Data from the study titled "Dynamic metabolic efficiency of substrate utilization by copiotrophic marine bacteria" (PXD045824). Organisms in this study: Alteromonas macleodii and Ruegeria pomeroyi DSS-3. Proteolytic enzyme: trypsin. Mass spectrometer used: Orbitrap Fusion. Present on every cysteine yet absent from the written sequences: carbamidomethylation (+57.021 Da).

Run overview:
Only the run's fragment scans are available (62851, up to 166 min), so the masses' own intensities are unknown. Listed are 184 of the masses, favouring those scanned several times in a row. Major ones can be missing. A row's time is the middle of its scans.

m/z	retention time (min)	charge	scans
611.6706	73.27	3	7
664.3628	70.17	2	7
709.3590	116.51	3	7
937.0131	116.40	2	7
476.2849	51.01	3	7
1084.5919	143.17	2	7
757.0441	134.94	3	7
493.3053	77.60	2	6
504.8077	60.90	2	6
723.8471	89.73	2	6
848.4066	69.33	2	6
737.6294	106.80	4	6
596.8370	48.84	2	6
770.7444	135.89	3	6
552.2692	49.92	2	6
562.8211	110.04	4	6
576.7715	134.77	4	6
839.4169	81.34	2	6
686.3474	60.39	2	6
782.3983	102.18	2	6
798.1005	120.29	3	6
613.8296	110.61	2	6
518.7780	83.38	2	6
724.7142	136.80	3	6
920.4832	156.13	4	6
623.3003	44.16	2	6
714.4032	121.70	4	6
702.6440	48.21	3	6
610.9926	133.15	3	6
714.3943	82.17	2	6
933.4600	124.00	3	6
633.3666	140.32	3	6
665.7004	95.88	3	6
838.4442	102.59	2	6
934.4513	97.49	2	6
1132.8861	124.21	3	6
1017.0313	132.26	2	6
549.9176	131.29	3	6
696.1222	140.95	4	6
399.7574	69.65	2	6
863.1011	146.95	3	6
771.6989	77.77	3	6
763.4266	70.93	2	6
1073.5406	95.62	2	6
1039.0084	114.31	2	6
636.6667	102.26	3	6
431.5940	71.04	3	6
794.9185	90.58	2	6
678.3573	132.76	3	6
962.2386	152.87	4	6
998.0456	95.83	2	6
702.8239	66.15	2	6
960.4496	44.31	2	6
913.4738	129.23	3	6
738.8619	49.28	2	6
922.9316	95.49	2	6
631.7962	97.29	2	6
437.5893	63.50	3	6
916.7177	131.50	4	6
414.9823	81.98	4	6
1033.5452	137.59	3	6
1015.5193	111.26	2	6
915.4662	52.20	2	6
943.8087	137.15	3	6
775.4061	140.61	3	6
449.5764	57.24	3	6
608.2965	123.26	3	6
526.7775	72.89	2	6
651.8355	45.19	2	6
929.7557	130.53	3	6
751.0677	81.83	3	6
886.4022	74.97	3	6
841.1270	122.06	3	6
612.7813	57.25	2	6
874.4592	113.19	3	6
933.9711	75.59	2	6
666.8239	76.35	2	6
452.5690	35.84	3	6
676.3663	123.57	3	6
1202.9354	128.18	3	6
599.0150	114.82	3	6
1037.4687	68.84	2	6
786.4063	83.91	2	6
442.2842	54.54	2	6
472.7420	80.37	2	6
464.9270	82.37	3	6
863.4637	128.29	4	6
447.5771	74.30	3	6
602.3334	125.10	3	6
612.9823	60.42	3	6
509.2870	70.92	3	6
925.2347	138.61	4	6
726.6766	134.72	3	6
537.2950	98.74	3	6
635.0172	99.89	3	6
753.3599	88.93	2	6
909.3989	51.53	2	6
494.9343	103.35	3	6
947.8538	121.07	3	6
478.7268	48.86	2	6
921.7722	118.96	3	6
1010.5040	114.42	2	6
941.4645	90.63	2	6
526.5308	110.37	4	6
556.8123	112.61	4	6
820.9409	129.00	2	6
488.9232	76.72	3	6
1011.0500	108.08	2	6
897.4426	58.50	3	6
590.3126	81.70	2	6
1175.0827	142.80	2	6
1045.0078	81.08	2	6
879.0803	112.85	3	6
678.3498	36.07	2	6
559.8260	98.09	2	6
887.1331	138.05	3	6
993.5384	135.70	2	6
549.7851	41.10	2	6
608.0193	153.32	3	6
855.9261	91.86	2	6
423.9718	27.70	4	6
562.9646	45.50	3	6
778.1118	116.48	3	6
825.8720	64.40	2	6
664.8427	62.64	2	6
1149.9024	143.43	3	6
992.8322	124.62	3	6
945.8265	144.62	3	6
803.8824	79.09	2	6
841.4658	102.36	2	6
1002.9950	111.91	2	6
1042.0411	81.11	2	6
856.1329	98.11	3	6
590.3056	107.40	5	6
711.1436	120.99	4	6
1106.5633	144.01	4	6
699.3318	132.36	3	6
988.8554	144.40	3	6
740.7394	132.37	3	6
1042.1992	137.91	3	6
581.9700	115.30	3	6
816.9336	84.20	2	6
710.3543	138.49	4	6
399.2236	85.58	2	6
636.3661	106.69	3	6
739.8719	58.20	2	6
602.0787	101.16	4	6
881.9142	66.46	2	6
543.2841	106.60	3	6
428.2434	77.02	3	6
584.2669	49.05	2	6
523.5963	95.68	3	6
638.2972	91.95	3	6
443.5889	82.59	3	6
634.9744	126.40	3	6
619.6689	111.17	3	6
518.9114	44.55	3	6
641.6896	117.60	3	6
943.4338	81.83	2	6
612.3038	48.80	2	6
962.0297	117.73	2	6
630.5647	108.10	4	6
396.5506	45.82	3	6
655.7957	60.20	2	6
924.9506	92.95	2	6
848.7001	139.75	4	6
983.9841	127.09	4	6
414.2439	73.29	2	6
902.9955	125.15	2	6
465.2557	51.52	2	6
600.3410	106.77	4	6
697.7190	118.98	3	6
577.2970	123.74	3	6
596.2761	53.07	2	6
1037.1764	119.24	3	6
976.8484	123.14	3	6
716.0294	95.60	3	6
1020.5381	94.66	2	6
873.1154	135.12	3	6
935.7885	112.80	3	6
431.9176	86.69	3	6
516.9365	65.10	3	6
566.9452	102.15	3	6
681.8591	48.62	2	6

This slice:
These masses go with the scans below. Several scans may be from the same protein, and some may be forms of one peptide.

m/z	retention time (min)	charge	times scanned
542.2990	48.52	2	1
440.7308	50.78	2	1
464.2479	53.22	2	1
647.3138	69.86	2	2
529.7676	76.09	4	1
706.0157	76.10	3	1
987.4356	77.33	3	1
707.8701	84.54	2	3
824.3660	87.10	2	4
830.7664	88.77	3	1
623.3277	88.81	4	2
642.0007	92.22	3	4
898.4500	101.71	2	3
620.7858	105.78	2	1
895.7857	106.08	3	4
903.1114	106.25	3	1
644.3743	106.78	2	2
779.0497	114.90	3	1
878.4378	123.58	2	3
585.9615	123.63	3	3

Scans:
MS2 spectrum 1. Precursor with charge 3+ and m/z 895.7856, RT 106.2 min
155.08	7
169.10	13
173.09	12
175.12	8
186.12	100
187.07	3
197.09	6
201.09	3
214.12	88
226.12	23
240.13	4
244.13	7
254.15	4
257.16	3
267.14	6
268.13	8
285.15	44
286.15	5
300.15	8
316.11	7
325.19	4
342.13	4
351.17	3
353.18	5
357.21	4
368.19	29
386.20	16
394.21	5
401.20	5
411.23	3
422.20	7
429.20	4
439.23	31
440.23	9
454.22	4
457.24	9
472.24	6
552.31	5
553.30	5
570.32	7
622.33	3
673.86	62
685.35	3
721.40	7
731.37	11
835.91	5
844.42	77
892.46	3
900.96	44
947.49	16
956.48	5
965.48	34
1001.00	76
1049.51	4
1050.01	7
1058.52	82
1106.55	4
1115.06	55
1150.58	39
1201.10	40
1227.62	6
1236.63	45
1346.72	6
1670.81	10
Leading candidate: NVATALDAELPEDAATRPEVFGVGSR
Reliability: 0.99
Could also be: none in contention
Protein: Cytochrome c domain-containing protein (SPOA0039, Q5LLJ8)
Fragment assignments:
mz,ion
155.08,AT-H2O internal
173.09,AT internal
175.12,y1
186.12,a2
187.07,DA internal
197.09,b2-NH3
201.09,AE internal
214.12,b2
226.12,ATA-H2O internal
244.13,ATA internal
257.16,a3
267.14,b3-H2O
268.13,b3-NH3
285.15,b3
300.15,ALD internal
316.11,DAE internal
342.13,PED internal
357.21,ATAL internal
368.19,b4-H2O
386.20,b4
401.20,TALD internal
429.20,LDAE internal
439.23,b5-H2O
457.24,b5
553.30,b6-NH3
570.32,b6
622.33,y6
673.86,y13++
685.35,b7
721.40,y7
731.37,y14++
835.91,y16-NH3++
844.42,y16++
892.46,y17-NH3++
900.96,y17++
947.49,y9
956.48,y18-H2O++
965.48,y18++
1001.00,y19++
1049.51,y20-H2O++
1050.01,y20-NH3++
1058.52,y20++
1106.55,y21-NH3++
1115.06,y21++
1150.58,y22++
1201.10,y23++
1227.62,y24-H2O++
1236.63,y24++
1346.72,y13
1670.81,y16-NH3

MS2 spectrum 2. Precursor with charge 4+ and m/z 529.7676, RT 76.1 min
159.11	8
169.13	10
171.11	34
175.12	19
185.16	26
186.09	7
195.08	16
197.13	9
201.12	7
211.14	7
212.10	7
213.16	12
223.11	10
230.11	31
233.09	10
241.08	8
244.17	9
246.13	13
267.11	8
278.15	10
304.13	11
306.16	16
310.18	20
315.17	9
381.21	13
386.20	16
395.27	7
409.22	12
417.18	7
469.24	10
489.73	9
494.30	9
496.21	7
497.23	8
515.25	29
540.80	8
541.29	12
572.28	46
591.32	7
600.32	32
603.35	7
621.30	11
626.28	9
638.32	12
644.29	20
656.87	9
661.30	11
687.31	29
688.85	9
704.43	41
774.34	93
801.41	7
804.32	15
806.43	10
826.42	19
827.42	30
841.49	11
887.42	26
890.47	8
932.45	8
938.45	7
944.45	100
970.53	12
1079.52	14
Leading candidate: KADAEECLTQEHPLLAYK
Reliability: 0.90
Could also be: none in contention
Protein: Cytochrome c domain-containing protein (SPOA0039, Q5LLJ8)
Fragment assignments:
mz,ion
310.18,y2
315.17,b3
381.21,y3
386.20,b4
395.27,PLLA internal
494.30,y4
496.21,TQEH internal
497.23,b5-H2O
515.25,b5
540.80,y9-H2O++
541.29,y9-NH3++
591.32,y10-H2O++
600.32,y10++
626.28,b6-H2O
644.29,b6
656.87,y11++
704.43,y6
804.32,b7
841.49,y7
970.53,y8

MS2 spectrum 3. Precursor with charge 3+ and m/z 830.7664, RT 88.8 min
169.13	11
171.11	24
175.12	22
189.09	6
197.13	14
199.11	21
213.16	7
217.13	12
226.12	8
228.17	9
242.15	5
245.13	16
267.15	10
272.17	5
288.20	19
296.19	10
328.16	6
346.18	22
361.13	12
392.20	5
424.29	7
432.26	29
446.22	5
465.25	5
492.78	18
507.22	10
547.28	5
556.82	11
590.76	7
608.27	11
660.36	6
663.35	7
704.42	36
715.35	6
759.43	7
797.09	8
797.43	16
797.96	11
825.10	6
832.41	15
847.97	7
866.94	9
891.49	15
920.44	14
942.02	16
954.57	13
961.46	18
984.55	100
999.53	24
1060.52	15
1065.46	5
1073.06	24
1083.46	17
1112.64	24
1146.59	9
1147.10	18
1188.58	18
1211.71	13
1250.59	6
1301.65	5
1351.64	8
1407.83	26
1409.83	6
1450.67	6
Leading candidate: TPFFDTSTGEPVVKPQVLDKER
Reliability: 0.99
Could also be: none in contention
Protein: CENP-V/GFA domain-containing protein (SPO1290, Q5LTX0)
Fragment assignments:
mz,ion
169.13,PV-CO internal
171.11,a2
175.12,y1
189.09,TS internal
197.13,PV internal
199.11,b2
213.16,VL internal
217.13,PF-CO internal
226.12,PQ internal
228.17,VK internal
245.13,PF internal
296.19,PVV internal
328.16,b3-H2O
346.18,b3
392.20,PFF internal
424.29,PVVK internal
432.26,y3
492.78,y8++
507.22,PFFD internal
547.28,y4
556.82,y9++
608.27,b5
660.36,y5
704.42,y12++
759.43,y6
797.09,y21+++
825.10,p-NH3+++
847.97,y15++
891.49,y16++
942.02,y17++
984.55,y8
999.53,y18++
1073.06,y19++
1083.46,b10
1112.64,y9
1146.59,y20++
1147.10,y20++ M+1
1211.71,y10
1407.83,y12

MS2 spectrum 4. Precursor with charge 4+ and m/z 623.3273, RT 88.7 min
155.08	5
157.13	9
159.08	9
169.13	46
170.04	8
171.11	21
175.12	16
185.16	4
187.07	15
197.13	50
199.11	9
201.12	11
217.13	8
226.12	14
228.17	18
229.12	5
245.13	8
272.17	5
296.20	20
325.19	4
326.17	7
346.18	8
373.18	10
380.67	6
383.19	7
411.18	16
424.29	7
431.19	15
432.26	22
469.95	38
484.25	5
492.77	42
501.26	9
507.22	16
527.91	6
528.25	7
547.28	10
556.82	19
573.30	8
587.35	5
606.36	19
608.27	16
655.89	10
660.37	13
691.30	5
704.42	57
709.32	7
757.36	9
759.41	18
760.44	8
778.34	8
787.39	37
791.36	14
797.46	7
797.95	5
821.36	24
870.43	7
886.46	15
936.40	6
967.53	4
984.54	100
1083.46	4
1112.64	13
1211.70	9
Same neutral mass as scan 3, at another charge and at about the same time. Shared peaks include scan 3's y4, y5, y8, y8++, y9, y9++, y10 and y12++.
Leading candidate: TPFFDTSTGEPVVKPQVLDKER
Reliability: 0.99
Could also be: none in contention
Protein: CENP-V/GFA domain-containing protein (SPO1290, Q5LTX0)
Fragment assignments:
mz,ion
159.08,TG internal
169.13,PV-CO internal
171.11,a2
175.12,y1
187.07,GE internal
197.13,PV internal
199.11,b2
201.12,LD-CO internal
217.13,PF-CO internal
226.12,PQ internal
228.17,VK internal
229.12,LD internal
245.13,PF internal
296.20,PVV internal
325.19,PQV internal
326.17,EPV internal
346.18,b3
383.19,GEPV internal
424.29,PVVK internal
432.26,y3
469.95,y12+++
492.77,y8++
507.22,PFFD internal
547.28,y4
556.82,y9++
606.36,y10++
608.27,b5
655.89,y11++
660.37,y5
691.30,b6-H2O
704.42,y12++
709.32,b6
778.34,b7-H2O
936.40,b9-H2O
967.53,y8-NH3
984.54,y8
1083.46,b10
1112.64,y9
1211.70,y10

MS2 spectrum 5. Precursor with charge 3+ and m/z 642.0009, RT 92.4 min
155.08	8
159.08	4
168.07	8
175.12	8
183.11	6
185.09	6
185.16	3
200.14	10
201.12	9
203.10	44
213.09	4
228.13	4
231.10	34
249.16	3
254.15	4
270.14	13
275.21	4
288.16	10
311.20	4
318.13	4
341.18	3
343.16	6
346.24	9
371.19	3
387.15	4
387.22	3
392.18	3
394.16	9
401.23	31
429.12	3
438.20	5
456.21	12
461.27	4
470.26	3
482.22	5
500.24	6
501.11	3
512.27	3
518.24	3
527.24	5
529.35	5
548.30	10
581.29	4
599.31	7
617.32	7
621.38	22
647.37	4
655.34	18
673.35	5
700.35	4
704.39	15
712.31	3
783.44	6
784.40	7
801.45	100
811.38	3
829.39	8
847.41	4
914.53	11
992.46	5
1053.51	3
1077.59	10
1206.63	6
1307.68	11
Leading candidate: TESSLVTEYLPGVSDAKK
Reliability: 0.99
Could also be: none in contention
Protein: Cytochrome c domain-containing protein (SPOA0039, Q5LLJ8)
Fragment assignments:
mz,ion
155.08,PG internal
183.11,SL-H2O internal
200.14,AK internal
201.12,SL internal
203.10,a2
213.09,b2-H2O
231.10,b2
254.15,PGV internal
270.14,SSL-H2O internal
275.21,y2
288.16,SSL internal
318.13,b3
341.18,PGVS internal
346.24,y3
387.15,b4-H2O
387.22,SSLV internal
394.16,TEY internal
401.23,y8++
456.21,PGVSD internal
461.27,y4
500.24,b5-H2O
518.24,b5
527.24,PGVSDA internal
548.30,y5
599.31,b6-H2O
617.32,b6
647.37,y6
700.35,b7-H2O
704.39,y7
783.44,y8-H2O
801.45,y8
829.39,b8-H2O
847.41,b8
914.53,y9
992.46,b9-H2O
1077.59,y10
1206.63,y11
1307.68,y12

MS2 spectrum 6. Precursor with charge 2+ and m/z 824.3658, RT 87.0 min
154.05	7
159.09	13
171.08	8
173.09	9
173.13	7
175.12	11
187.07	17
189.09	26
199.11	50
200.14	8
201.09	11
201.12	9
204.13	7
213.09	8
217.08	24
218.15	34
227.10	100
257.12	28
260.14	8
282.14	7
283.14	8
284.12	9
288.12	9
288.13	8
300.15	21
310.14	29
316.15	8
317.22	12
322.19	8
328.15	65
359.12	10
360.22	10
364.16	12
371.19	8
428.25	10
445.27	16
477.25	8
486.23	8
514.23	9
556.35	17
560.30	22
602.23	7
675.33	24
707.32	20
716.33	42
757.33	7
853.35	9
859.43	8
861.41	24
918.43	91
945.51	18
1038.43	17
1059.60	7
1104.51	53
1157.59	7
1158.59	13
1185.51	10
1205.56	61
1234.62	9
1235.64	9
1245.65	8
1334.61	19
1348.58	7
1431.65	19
Leading candidate: SEPETWGWDDQVAK
Reliability: 0.99
Could also be: none in contention
Protein: EVE domain-containing protein (SPO3857, Q5LLR4)
Fragment assignments:
mz,ion
159.09,immonium W
189.09,a2
199.11,EP-CO internal
200.14,y2-H2O
201.12,y2-NH3
217.08,b2
218.15,y2
227.10,EP internal
260.14,TW-CO internal
288.13,TW internal
310.14,PET-H2O internal
317.22,y3
328.15,PET internal
359.12,DDQ internal
428.25,y4-NH3
445.27,y4
514.23,PETW internal
560.30,y5
675.33,y6
707.32,y12-H2O++
716.33,y12++
757.33,PETWGW internal
861.41,y7
918.43,y8
1104.51,y9
1205.56,y10
1334.61,y11
1431.65,y12
Further peaks fit a co-eluting peptide: EGIYFGQCSELCGK (2+), giving b2 187.07, y2 204.13, b3 300.15, y3 364.16, y4 477.25, y7 853.35, y9 1038.43

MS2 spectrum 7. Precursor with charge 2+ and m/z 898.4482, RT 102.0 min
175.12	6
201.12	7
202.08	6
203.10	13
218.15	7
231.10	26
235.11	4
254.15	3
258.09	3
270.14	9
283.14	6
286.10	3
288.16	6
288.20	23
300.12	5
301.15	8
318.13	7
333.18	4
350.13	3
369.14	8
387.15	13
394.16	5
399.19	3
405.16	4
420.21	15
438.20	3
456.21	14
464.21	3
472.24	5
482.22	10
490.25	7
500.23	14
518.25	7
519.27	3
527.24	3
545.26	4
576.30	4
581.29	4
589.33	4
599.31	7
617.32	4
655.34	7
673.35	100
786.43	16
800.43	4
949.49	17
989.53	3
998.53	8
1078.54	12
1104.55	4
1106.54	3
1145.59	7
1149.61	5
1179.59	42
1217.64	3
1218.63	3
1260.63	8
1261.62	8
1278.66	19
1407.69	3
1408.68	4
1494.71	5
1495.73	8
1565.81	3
Compared with scan 5, this peptide measures about 128.10 Da lighter. Recurring here: scan 5's b2, b3, b5 and b6. Moved by the same mass: scan 5's y3 to 218.15 (y2 here), y4 to 333.18 (y3 here), y5 to 420.21 (y4 here), y6 to 519.27 (y5 here), y7 to 576.30 (y6 here).
Leading candidate: TESSLVTEYLPGVSDAK
Reliability: 0.99
Could also be: none in contention
Protein: Cytochrome c domain-containing protein (SPOA0039, Q5LLJ8)
Fragment assignments:
mz,ion
201.12,y2-NH3
203.10,a2
218.15,y2
231.10,b2
254.15,PGV internal
270.14,SSL-H2O internal
288.16,SSL internal
300.12,b3-H2O
318.13,b3
333.18,y3
387.15,b4-H2O
394.16,TEY internal
405.16,b4
420.21,y4
456.21,PGVSD internal
490.25,a5
500.23,b5-H2O
518.25,b5
519.27,y5
527.24,PGVSDA internal
576.30,y6
581.29,y11-H2O++
599.31,b6-H2O
617.32,b6
655.34,y7-H2O
673.35,y7
786.43,y8
949.49,y9
1078.54,y10
1179.59,y11
1260.63,y12-H2O
1261.62,y12-NH3
1278.66,y12
1565.81,y15

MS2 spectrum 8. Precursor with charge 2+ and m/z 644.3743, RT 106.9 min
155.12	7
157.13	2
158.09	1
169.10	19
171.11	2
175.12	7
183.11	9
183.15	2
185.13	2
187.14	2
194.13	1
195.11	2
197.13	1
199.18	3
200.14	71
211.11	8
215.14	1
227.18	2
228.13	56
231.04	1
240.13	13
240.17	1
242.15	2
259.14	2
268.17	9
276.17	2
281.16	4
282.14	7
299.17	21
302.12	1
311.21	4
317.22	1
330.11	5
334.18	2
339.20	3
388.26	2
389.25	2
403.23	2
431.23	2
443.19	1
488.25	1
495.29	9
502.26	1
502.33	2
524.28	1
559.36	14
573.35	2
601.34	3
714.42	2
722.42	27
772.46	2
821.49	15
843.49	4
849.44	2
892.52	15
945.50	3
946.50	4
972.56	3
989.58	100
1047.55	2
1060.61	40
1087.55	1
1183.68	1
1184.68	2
Leading candidate: NIAPAVYGLLTR
Reliability: 0.99
Could also be: none in contention
Protein: CENP-V/GFA domain-containing protein (SPO1290, Q5LTX0)
Fragment assignments:
mz,ion
157.13,IA-CO internal
158.09,y1-NH3
169.10,AP internal
171.11,AV internal
175.12,y1
185.13,IA internal
187.14,LT-CO internal
197.13,LT-H2O internal
199.18,LL-CO internal
200.14,a2
211.11,b2-NH3
215.14,LT internal
227.18,LL internal
228.13,b2
240.13,APA internal
259.14,y2-NH3
268.17,PAV internal
276.17,y2
281.16,b3-H2O
282.14,b3-NH3
299.17,b3
334.18,AVY internal
339.20,APAV internal
389.25,y3
431.23,PAVY internal
488.25,PAVYG internal
495.29,y9++
502.33,y4
559.36,y5
601.34,PAVYGL internal
722.42,y6
821.49,y7
892.52,y8
972.56,y9-NH3
989.58,y9
1060.61,y10

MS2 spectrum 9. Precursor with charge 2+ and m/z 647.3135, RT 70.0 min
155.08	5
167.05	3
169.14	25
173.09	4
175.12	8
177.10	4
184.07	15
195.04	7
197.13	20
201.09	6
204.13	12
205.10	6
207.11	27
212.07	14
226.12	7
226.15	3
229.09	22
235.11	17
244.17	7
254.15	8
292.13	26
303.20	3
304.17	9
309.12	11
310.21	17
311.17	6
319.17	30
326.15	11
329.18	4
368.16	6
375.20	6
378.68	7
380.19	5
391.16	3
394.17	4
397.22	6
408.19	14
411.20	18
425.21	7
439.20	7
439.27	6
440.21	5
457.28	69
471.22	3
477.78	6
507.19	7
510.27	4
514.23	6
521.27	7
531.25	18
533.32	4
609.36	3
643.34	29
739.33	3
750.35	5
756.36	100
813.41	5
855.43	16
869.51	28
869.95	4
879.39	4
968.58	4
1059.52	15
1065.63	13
Leading candidate: AYGFVPQPDGSR
Reliability: 0.99
Could also be: none in contention
Protein: CENP-V/GFA domain-containing protein (SPO1290, Q5LTX0)
Fragment assignments:
mz,ion
175.12,y1
207.11,a2
235.11,b2
292.13,b3
304.17,GFV internal
319.17,y3
368.16,YGF internal
378.68,y7++
411.20,a4
439.20,b4
514.23,y5-NH3
531.25,y5
739.33,y7-NH3
756.36,y7
855.43,y8
1059.52,y10
Further peaks fit a co-eluting peptide: NNPVLIGEPGVGK (2+), giving y2 204.13, b2 229.09, y3 303.20, b3 326.15, b4 425.21, y5 457.28, y7 643.34, y9 869.51, y10 968.58, y11 1065.63

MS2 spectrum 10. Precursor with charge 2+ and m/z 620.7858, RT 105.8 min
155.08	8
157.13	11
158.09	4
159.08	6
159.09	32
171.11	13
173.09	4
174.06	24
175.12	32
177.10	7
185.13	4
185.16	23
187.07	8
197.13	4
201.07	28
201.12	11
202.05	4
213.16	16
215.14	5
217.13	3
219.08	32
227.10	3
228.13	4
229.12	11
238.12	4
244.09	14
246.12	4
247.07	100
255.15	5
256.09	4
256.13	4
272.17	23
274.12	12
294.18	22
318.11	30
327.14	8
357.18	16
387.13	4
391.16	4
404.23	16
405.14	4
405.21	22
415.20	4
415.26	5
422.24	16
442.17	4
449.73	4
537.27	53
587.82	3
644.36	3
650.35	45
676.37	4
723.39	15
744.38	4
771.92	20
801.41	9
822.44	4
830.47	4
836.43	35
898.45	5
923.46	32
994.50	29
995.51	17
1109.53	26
Leading candidate: MDASWIDQFK
Reliability: 0.99
Could also be: none in contention
Protein: Cyclic nucleotide-binding protein (SPO1615, Q5LSZ9)
Fragment assignments:
mz,ion
159.08,AS internal
159.09,immonium W
187.07,DA internal
201.12,ID-CO internal
219.08,a2
229.12,ID internal
244.09,DQ internal
246.12,SW-CO internal
247.07,b2
274.12,SW internal
294.18,y2
318.11,b3
357.18,IDQ internal
387.13,b4-H2O
391.16,DQF internal
404.23,y3-H2O
405.14,b4
405.21,y3-NH3
415.20,WID internal
422.24,y3
537.27,y4
650.35,y5
836.43,y6
923.46,y7
994.50,y8
1109.53,y9

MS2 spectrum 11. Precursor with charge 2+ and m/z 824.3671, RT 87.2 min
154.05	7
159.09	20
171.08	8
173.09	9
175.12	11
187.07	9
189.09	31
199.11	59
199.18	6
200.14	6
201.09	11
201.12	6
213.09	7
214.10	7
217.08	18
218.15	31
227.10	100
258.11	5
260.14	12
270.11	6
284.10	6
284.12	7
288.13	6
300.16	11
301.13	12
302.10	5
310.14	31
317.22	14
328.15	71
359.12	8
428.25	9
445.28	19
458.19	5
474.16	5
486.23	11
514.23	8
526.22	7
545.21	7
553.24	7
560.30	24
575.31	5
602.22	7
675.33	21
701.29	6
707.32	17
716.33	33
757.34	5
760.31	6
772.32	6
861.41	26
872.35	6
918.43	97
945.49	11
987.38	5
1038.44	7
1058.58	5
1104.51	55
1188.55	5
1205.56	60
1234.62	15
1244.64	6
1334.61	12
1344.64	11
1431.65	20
Same precursor as scan 6 and at about the same time. Recurring here: that scan's y6, y7, y8, y9, y10, y11, y12 and y12++.
Leading candidate: SEPETWGWDDQVAK
Reliability: 0.99
Could also be: none in contention
Protein: EVE domain-containing protein (SPO3857, Q5LLR4)
Fragment assignments:
mz,ion
159.09,immonium W
189.09,a2
199.11,EP-CO internal
200.14,y2-H2O
201.12,y2-NH3
217.08,b2
218.15,y2
227.10,EP internal
260.14,TW-CO internal
288.13,TW internal
310.14,PET-H2O internal
317.22,y3
328.15,PET internal
359.12,DDQ internal
428.25,y4-NH3
445.28,y4
458.19,DDQV internal
474.16,GWDD internal
514.23,PETW internal
526.22,b5-H2O
560.30,y5
675.33,y6
707.32,y12-H2O++
716.33,y12++
861.41,y7
918.43,y8
1104.51,y9
1205.56,y10
1334.61,y11
1431.65,y12

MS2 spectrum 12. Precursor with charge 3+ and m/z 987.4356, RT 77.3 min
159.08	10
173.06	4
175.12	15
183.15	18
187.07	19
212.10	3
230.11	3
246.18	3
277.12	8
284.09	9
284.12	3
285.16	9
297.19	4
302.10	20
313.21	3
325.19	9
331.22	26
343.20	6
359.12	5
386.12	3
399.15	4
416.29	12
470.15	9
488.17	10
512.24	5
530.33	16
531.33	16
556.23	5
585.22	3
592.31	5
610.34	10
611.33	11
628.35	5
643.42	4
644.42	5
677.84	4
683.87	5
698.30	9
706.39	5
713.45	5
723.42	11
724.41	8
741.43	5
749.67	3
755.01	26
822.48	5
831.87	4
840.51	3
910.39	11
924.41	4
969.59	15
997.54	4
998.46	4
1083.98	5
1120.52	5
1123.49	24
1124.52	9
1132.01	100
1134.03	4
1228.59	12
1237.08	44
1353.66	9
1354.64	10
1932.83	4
Leading candidate: GEDGEPIPGNFNAGHDYGTAGLSEEDRR
Reliability: 0.90
Could also be: none in contention
Protein: Cytochrome c domain-containing protein (SPOA0039, Q5LLJ8)
Fragment assignments:
mz,ion
159.08,a2
173.06,DG internal
175.12,y1
187.07,b2
212.10,GTA-H2O internal
230.11,GTA internal
284.09,b3-H2O
284.12,GEP internal
302.10,b3
313.21,y2-H2O
331.22,y2
343.20,TAGL internal
359.12,b4
399.15,DGEP internal
470.15,b5-H2O
488.17,b5
585.22,b6
698.30,b7
831.87,y15++
924.41,y17++
1123.49,y21-NH3++
1132.01,y21++
1237.08,y23++

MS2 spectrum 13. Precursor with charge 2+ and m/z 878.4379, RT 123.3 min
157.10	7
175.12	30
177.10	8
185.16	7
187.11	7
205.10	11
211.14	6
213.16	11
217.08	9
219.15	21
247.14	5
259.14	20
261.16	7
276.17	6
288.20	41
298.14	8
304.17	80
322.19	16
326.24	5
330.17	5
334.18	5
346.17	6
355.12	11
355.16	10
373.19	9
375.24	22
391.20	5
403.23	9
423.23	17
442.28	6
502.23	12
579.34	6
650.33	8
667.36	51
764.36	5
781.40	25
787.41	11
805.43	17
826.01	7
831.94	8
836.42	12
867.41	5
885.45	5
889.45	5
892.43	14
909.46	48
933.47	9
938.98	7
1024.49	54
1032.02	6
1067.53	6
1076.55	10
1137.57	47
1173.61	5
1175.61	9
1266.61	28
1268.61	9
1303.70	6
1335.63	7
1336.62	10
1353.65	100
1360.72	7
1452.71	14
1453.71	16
Leading candidate: VGFVSELDQNPFTFR
Reliability: 0.99
Could also be: none in contention
Protein: Cytochrome c domain-containing protein (SPOA0039, Q5LLJ8)
Fragment assignments:
mz,ion
157.10,b2
175.12,y1
177.10,GF-CO internal
187.11,VS internal
205.10,GF internal
217.08,SE internal
219.15,FV-CO internal
247.14,FV internal
276.17,a3
304.17,b3
322.19,y2
330.17,SEL internal
334.18,FVS internal
346.17,PFT internal
391.20,GFVS internal
423.23,y3
650.33,y5-NH3
667.36,y5
764.36,y6-NH3
781.40,y6
892.43,y7-NH3
909.46,y7
1024.49,y8
1137.57,y9
1266.61,y10
1335.63,y11-H2O
1336.62,y11-NH3
1353.65,y11
1452.71,y12
1453.71,y12 M+1

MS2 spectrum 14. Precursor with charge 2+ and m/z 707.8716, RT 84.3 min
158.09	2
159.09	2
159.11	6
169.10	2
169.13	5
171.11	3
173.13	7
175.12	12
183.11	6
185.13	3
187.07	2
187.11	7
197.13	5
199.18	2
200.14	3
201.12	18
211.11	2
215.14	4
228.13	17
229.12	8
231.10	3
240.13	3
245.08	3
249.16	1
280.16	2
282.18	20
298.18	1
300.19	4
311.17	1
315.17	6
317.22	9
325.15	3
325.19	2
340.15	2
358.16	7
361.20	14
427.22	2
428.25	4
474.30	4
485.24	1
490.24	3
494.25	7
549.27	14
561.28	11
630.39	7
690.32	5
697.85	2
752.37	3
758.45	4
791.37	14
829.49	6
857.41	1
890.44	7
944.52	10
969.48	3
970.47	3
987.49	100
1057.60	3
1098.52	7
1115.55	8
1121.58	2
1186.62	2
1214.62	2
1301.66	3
Leading candidate: LSVQPVTEAEWR
Reliability: 0.99
Could also be: none in contention
Protein: EVE domain-containing protein (SPO3857, Q5LLR4)
Fragment assignments:
mz,ion
158.09,y1-NH3
159.09,immonium W
159.11,SV-CO internal
169.10,SV-H2O internal
169.13,PV-CO internal
173.13,a2
175.12,y1
183.11,b2-H2O
187.11,SV internal
197.13,PV internal
200.14,VQ-CO internal
201.12,b2
228.13,VQ internal
231.10,TE internal
280.16,PVT-H2O internal
282.18,b3-H2O
298.18,PVT internal
300.19,b3
315.17,SVQ internal
325.19,VQP internal
361.20,y2
427.22,PVTE internal
428.25,b4
485.24,y8-H2O++
490.24,y3
494.25,y8++
549.27,y9-H2O++
561.28,y4
690.32,y5
791.37,y6
890.44,y7
969.48,y8-H2O
970.47,y8-NH3
987.49,y8
1098.52,y9-NH3
1115.55,y9
1214.62,y10
1301.66,y11

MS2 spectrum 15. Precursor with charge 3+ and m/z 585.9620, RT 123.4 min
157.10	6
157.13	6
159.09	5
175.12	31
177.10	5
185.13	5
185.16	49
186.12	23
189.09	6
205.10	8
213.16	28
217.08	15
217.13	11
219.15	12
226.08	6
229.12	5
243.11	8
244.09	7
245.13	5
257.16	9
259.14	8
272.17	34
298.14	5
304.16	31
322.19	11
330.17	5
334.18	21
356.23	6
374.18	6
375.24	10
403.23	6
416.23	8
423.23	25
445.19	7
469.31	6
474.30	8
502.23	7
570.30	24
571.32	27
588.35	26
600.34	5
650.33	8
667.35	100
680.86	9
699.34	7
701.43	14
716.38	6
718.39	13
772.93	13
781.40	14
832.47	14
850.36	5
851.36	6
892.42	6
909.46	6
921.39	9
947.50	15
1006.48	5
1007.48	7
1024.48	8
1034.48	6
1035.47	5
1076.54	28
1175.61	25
The same neutral mass as scan 13, in a different charge state and at about the same time. The peaks in common include scan 13's b3, y1, y2, y3, y5, y6, y7 and y8.
Leading candidate: VGFVSELDQNPFTFR
Reliability: 0.99
Could also be: none in contention
Protein: Cytochrome c domain-containing protein (SPOA0039, Q5LLJ8)
Fragment assignments:
mz,ion
157.10,b2
175.12,y1
304.16,b3
322.19,y2
330.17,SEL internal
334.18,y5++
375.24,a4
403.23,b4
423.23,y3
445.19,SELD internal
570.30,y4
650.33,y5-NH3
667.35,y5
781.40,y6
892.42,y7-NH3
909.46,y7
1024.48,y8
Further peaks fit a co-eluting peptide: VLLAGKVEDMINTVVR (3+), giving b2 213.16, y4 474.30, y5 588.35, y6 701.43, y7 832.47, y8 947.50, y9 1076.54, y10 1175.61

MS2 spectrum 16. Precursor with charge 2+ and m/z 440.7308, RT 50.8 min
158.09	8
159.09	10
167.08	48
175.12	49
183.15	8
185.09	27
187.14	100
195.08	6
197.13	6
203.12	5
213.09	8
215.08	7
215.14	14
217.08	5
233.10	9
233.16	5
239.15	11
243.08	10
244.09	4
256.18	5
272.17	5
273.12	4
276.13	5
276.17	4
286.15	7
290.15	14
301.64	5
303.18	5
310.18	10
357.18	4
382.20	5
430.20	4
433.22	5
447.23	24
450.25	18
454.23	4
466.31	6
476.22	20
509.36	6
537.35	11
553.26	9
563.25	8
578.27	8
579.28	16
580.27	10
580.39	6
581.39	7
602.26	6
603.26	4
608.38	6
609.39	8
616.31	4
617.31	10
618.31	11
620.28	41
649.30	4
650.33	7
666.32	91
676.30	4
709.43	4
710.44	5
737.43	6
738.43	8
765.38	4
Leading candidate: TLSEFQR
Reliability: 0.99
Could also be: none in contention
Protein: Cyclic nucleotide-binding protein (SPO1615, Q5LSZ9)
Fragment assignments:
mz,ion
158.09,y1-NH3
175.12,y1
187.14,a2
197.13,b2-H2O
215.14,b2
217.08,SE internal
276.13,FQ internal
286.15,y2-NH3
290.15,y4++
303.18,y2
433.22,y3-NH3
450.25,y3
666.32,y5

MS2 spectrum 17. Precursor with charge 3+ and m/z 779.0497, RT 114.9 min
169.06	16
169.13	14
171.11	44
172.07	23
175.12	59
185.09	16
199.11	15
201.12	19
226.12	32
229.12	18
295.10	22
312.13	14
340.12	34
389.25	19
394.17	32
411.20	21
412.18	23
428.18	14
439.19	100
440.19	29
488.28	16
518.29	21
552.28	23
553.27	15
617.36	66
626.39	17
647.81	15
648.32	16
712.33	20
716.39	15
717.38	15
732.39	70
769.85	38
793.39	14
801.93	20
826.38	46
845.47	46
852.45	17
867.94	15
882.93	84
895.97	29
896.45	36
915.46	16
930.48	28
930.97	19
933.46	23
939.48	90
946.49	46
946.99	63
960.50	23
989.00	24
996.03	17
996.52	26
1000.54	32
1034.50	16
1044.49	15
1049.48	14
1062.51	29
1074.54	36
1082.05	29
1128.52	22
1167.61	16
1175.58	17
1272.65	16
Leading candidate: unidentified

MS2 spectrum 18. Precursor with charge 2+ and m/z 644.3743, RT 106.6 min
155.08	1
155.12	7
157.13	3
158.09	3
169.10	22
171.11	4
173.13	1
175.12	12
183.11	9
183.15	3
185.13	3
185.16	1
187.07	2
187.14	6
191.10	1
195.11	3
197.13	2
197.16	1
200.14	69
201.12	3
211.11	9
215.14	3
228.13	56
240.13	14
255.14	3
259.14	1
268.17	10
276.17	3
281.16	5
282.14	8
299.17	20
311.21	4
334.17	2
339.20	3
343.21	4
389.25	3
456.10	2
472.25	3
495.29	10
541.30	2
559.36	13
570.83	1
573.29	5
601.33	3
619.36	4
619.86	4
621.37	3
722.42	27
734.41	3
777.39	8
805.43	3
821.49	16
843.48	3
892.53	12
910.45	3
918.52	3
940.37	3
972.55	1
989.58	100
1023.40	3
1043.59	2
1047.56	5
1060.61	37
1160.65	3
Same precursor as scan 8 and at about the same time. The peaks in common include scan 8's y3, y5, y6, y7, y8, y9, y9++ and y10.
Leading candidate: NIAPAVYGLLTR
Reliability: 0.99
Could also be: none in contention
Protein: CENP-V/GFA domain-containing protein (SPO1290, Q5LTX0)
Fragment assignments:
mz,ion
157.13,IA-CO internal
158.09,y1-NH3
169.10,AP internal
171.11,AV internal
175.12,y1
185.13,IA internal
187.14,LT-CO internal
197.13,LT-H2O internal
200.14,a2
211.11,b2-NH3
215.14,LT internal
228.13,b2
240.13,APA internal
259.14,y2-NH3
268.17,PAV internal
276.17,y2
281.16,b3-H2O
282.14,b3-NH3
299.17,b3
334.17,AVY internal
339.20,APAV internal
389.25,y3
495.29,y9++
559.36,y5
601.33,PAVYGL internal
722.42,y6
821.49,y7
892.53,y8
972.55,y9-NH3
989.58,y9
1043.59,y10-NH3
1060.61,y10

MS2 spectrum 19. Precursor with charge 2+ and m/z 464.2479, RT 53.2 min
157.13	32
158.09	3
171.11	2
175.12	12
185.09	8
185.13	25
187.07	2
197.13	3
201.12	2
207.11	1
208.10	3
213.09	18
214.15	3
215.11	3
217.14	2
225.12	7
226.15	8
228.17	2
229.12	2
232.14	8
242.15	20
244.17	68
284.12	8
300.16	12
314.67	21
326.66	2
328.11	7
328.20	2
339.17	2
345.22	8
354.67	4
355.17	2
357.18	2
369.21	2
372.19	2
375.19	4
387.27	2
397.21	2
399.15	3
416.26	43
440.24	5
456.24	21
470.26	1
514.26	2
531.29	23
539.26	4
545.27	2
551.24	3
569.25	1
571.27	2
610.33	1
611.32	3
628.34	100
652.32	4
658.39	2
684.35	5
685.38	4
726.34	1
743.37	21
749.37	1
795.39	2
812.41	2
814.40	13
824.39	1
Leading candidate: LADPDALGR
Reliability: 0.99
Could also be: none in contention
Protein: CENP-V/GFA domain-containing protein (SPO1290, Q5LTX0)
Fragment assignments:
mz,ion
157.13,a2
158.09,y1-NH3
171.11,LG internal
175.12,y1
185.09,DP-CO internal
185.13,b2
187.07,AD internal
213.09,DP internal
215.11,y2-NH3
232.14,y2
284.12,ADP internal
300.16,b3
314.67,y6++
328.11,DPD internal
328.20,y3-NH3
345.22,y3
357.18,DALG internal
369.21,a4
372.19,y7++
397.21,b4
399.15,ADPD internal
416.26,y4
514.26,y5-NH3
531.29,y5
610.33,y6-H2O
611.32,y6-NH3
628.34,y6
726.34,y7-NH3
743.37,y7
814.40,y8
Further peaks fit a co-eluting peptide: IQIDPDPK (2+), giving b2 242.15, y2 244.17, y4 456.24, b4 470.26, y5 571.27, y6 684.35, y7 812.41

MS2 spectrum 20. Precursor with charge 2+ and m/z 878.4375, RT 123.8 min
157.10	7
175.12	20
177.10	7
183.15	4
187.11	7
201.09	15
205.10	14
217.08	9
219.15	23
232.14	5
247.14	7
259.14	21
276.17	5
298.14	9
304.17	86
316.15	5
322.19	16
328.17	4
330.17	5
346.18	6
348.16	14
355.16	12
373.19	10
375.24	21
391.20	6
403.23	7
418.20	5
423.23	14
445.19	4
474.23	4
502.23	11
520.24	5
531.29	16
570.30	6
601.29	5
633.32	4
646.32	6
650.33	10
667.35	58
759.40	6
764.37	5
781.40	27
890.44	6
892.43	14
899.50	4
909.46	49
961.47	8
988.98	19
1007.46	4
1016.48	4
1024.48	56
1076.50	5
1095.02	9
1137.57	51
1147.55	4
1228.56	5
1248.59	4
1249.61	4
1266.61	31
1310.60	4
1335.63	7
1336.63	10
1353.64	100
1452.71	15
The same precursor as scan 13. The peaks in common include scan 13's y5, y6, y7, y8, y9, y10, y11 and y12.
Leading candidate: VGFVSELDQNPFTFR
Reliability: 0.99
Could also be: none in contention
Protein: Cytochrome c domain-containing protein (SPOA0039, Q5LLJ8)
Fragment assignments:
mz,ion
157.10,b2
175.12,y1
177.10,GF-CO internal
187.11,VS internal
205.10,GF internal
217.08,SE internal
219.15,FV-CO internal
247.14,FV internal
276.17,a3
298.14,VSE-H2O internal
304.17,b3
316.15,VSE internal
322.19,y2
328.17,PFT-H2O internal
346.18,PFT internal
375.24,a4
391.20,GFVS internal
403.23,b4
423.23,y3
445.19,SELD internal
570.30,y4
601.29,b6-H2O
650.33,y5-NH3
667.35,y5
764.37,y6-NH3
781.40,y6
892.43,y7-NH3
909.46,y7
1007.46,y8-NH3
1024.48,y8
1137.57,y9
1248.59,y10-H2O
1266.61,y10
1335.63,y11-H2O
1336.63,y11-H2O M+1
1353.64,y11
1452.71,y12
Further peaks fit a co-eluting peptide: EAFVPDPQRDVAYADAMIDLGEGR (3+), giving b2 201.09, y2 232.14, b3 348.16, y4 418.20, y5 531.29, y6 646.32, y7 759.40, y8 890.44, y9 961.47, y10 1076.50, y11 1147.55, y12 1310.60

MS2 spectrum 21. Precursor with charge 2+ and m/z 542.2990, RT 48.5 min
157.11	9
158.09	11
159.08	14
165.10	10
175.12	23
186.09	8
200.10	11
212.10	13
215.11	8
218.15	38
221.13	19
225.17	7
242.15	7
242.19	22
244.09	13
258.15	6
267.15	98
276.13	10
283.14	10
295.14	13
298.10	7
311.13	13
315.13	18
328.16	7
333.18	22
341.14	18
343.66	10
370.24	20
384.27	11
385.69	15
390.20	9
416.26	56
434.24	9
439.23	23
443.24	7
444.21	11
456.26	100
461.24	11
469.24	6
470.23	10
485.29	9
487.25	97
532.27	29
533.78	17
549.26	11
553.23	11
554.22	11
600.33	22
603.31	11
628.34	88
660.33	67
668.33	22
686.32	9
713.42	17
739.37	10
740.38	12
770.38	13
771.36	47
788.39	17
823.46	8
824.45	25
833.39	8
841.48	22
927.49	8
Compared with scan 19, the neutral mass is about 156.10 Da heavier. The peaks in common include scan 19's y1, y4 and y6. Shifted by that mass: that scan's b3 to 456.26 (b4 here).
Leading candidate: RLADPDALGR
Reliability: 0.99
Could also be: none in contention
Protein: CENP-V/GFA domain-containing protein (SPO1290, Q5LTX0)
Fragment assignments:
mz,ion
157.11,y1-H2O
158.09,y1-NH3
175.12,y1
215.11,y2-NH3
242.15,ALG internal
416.26,y4
439.23,b4-NH3
456.26,b4
533.78,p-NH3++
628.34,y6
668.33,b6
739.37,b7
927.49,y9
Further peaks fit a co-eluting peptide: FFQGAAQDAK (2+), giving y2 218.15, b2 295.14, y3 333.18, y4 461.24, y5 532.27, y6 603.31, y7 660.33, y8 788.39

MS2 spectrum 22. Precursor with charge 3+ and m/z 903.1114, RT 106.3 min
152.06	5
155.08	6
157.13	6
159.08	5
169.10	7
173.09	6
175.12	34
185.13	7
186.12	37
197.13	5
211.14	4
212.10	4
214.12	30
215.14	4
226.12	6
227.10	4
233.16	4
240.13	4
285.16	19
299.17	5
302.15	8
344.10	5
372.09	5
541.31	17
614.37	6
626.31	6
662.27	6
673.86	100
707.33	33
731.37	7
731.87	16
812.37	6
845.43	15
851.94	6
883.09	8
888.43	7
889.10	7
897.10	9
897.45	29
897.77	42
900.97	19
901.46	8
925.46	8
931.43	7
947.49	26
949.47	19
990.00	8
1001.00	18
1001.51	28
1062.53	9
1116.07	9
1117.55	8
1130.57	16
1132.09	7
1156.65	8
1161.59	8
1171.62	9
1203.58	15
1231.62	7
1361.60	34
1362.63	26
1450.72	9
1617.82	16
Leading candidate: NVATALDAELPEDAATRPEVFGVGSR and a sodium ion in place of a proton (+21.982 Da), position not fixed by the fragments
Reliability: 0.40
Could also be: none in contention
Protein: Cytochrome c domain-containing protein (SPOA0039, Q5LLJ8), if the peptide is right
Fragment assignments:
mz,ion
155.08,AT-H2O internal
157.13,AL-CO internal
173.09,AT internal
175.12,y1
185.13,AL internal
186.12,a2
211.14,LP internal
214.12,b2
227.10,PE internal
285.16,b3
302.15,y3-NH3
673.86,y13++
707.33,b7
900.97,y17++
947.49,y9
1001.00,y19++
1001.51,y19++ M+1
1117.55,b11
1203.58,y23-NH3++

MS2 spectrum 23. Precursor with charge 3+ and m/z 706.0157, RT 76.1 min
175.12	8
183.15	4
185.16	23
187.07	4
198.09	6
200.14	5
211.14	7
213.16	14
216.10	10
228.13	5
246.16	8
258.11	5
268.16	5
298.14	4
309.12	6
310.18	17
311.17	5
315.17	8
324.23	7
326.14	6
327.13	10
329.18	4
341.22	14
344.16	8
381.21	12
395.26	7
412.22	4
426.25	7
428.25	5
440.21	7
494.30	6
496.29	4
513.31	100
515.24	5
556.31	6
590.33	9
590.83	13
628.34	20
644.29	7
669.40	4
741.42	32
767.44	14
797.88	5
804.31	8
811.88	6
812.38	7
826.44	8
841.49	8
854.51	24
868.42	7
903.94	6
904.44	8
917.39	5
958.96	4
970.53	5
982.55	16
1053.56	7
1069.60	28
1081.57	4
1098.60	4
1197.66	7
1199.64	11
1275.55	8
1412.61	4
Same neutral mass as scan 2, at another charge and at about the same time. Shared peaks include that scan's b5, b6, b7, y2, y3, y4, y7 and y8.
Leading candidate: KADAEECLTQEHPLLAYK
Reliability: 0.99
Could also be: none in contention
Protein: Cytochrome c domain-containing protein (SPOA0039, Q5LLJ8)
Fragment assignments:
mz,ion
200.14,b2
258.11,ADA internal
298.14,b3-NH3
310.18,y2
315.17,b3
324.23,PLL internal
381.21,y3
395.26,PLLA internal
494.30,y4
515.24,b5
644.29,b6
804.31,b7
811.88,b14++
812.38,b14++ M+1
841.49,y7
868.42,b15++
903.94,b16++
904.44,b16++ M+1
917.39,b8
958.96,y16++
970.53,y8
1081.57,y9-NH3
1098.60,y9
1199.64,y10
1275.55,b11
1412.61,b12
Further peaks fit a co-eluting peptide: LVQSQIIDPAVAR (2+), giving y1 175.12, b2 213.16, y2 246.16, b3 341.22, b4 428.25, y5 513.31, b5 556.31, y6 628.34, y7 741.42, y8 854.51, y10 1069.60, y11 1197.66

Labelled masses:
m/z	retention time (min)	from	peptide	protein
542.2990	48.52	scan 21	RLADPDALGR	CENP-V/GFA domain-containing protein (Q5LTX0)
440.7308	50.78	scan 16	TLSEFQR	Cyclic nucleotide-binding protein (Q5LSZ9)
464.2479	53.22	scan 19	LADPDALGR	CENP-V/GFA domain-containing protein (Q5LTX0)
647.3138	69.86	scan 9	AYGFVPQPDGSR	CENP-V/GFA domain-containing protein (Q5LTX0)
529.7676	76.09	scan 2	KADAEECLTQEHPLLAYK	Cytochrome c domain-containing protein (Q5LLJ8)
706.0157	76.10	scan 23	KADAEECLTQEHPLLAYK	Cytochrome c domain-containing protein (Q5LLJ8)
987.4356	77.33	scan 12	GEDGEPIPGNFNAGHDYGTAGLSEEDRR	Cytochrome c domain-containing protein (Q5LLJ8)
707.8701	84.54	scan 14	LSVQPVTEAEWR	EVE domain-containing protein (Q5LLR4)
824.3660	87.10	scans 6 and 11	SEPETWGWDDQVAK	EVE domain-containing protein (Q5LLR4)
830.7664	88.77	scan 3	TPFFDTSTGEPVVKPQVLDKER	CENP-V/GFA domain-containing protein (Q5LTX0)
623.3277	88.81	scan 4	TPFFDTSTGEPVVKPQVLDKER	CENP-V/GFA domain-containing protein (Q5LTX0)
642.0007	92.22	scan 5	TESSLVTEYLPGVSDAKK	Cytochrome c domain-containing protein (Q5LLJ8)
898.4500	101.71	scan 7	TESSLVTEYLPGVSDAK	Cytochrome c domain-containing protein (Q5LLJ8)
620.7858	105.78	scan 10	MDASWIDQFK	Cyclic nucleotide-binding protein (Q5LSZ9)
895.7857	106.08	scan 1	NVATALDAELPEDAATRPEVFGVGSR	Cytochrome c domain-containing protein (Q5LLJ8)
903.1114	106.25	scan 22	NVATALDAELPEDAATRPEVFGVGSR plus a sodium ion in place of a proton (+21.982 Da), site not determined (only a guess)	Cytochrome c domain-containing protein (Q5LLJ8), if the peptide is right
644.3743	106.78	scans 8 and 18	NIAPAVYGLLTR	CENP-V/GFA domain-containing protein (Q5LTX0)
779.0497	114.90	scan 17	unknown	-
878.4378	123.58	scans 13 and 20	VGFVSELDQNPFTFR	Cytochrome c domain-containing protein (Q5LLJ8)
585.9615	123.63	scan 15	VGFVSELDQNPFTFR	Cytochrome c domain-containing protein (Q5LLJ8)

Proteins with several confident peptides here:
- Scans 1, 2, 5, 7, 12, 13, 15, 20 and 23: 6 peptides of Cytochrome c domain-containing protein (SPOA0039, Q5LLJ8). These scans cover residues 486-521, 554-579, 586-600 and 603-630 of its 639 residues. Scan 22 may belong here too.
- Scans 3, 4, 8, 9, 18, 19 and 21: 5 peptides of CENP-V/GFA domain-containing protein (SPO1290, Q5LTX0). These scans cover residues 116-125, 128-139, 143-154 and 167-188 of its 194 residues.
- Scans 6, 11 and 14: 2 peptides of EVE domain-containing protein (SPO3857, Q5LLR4). These scans cover residues 8-21 and 118-129 of its 140 residues.
- Scans 10 and 16: 2 peptides of Cyclic nucleotide-binding protein (SPO1615, Q5LSZ9). These scans cover residues 1-10 and 188-194 of its 224 residues.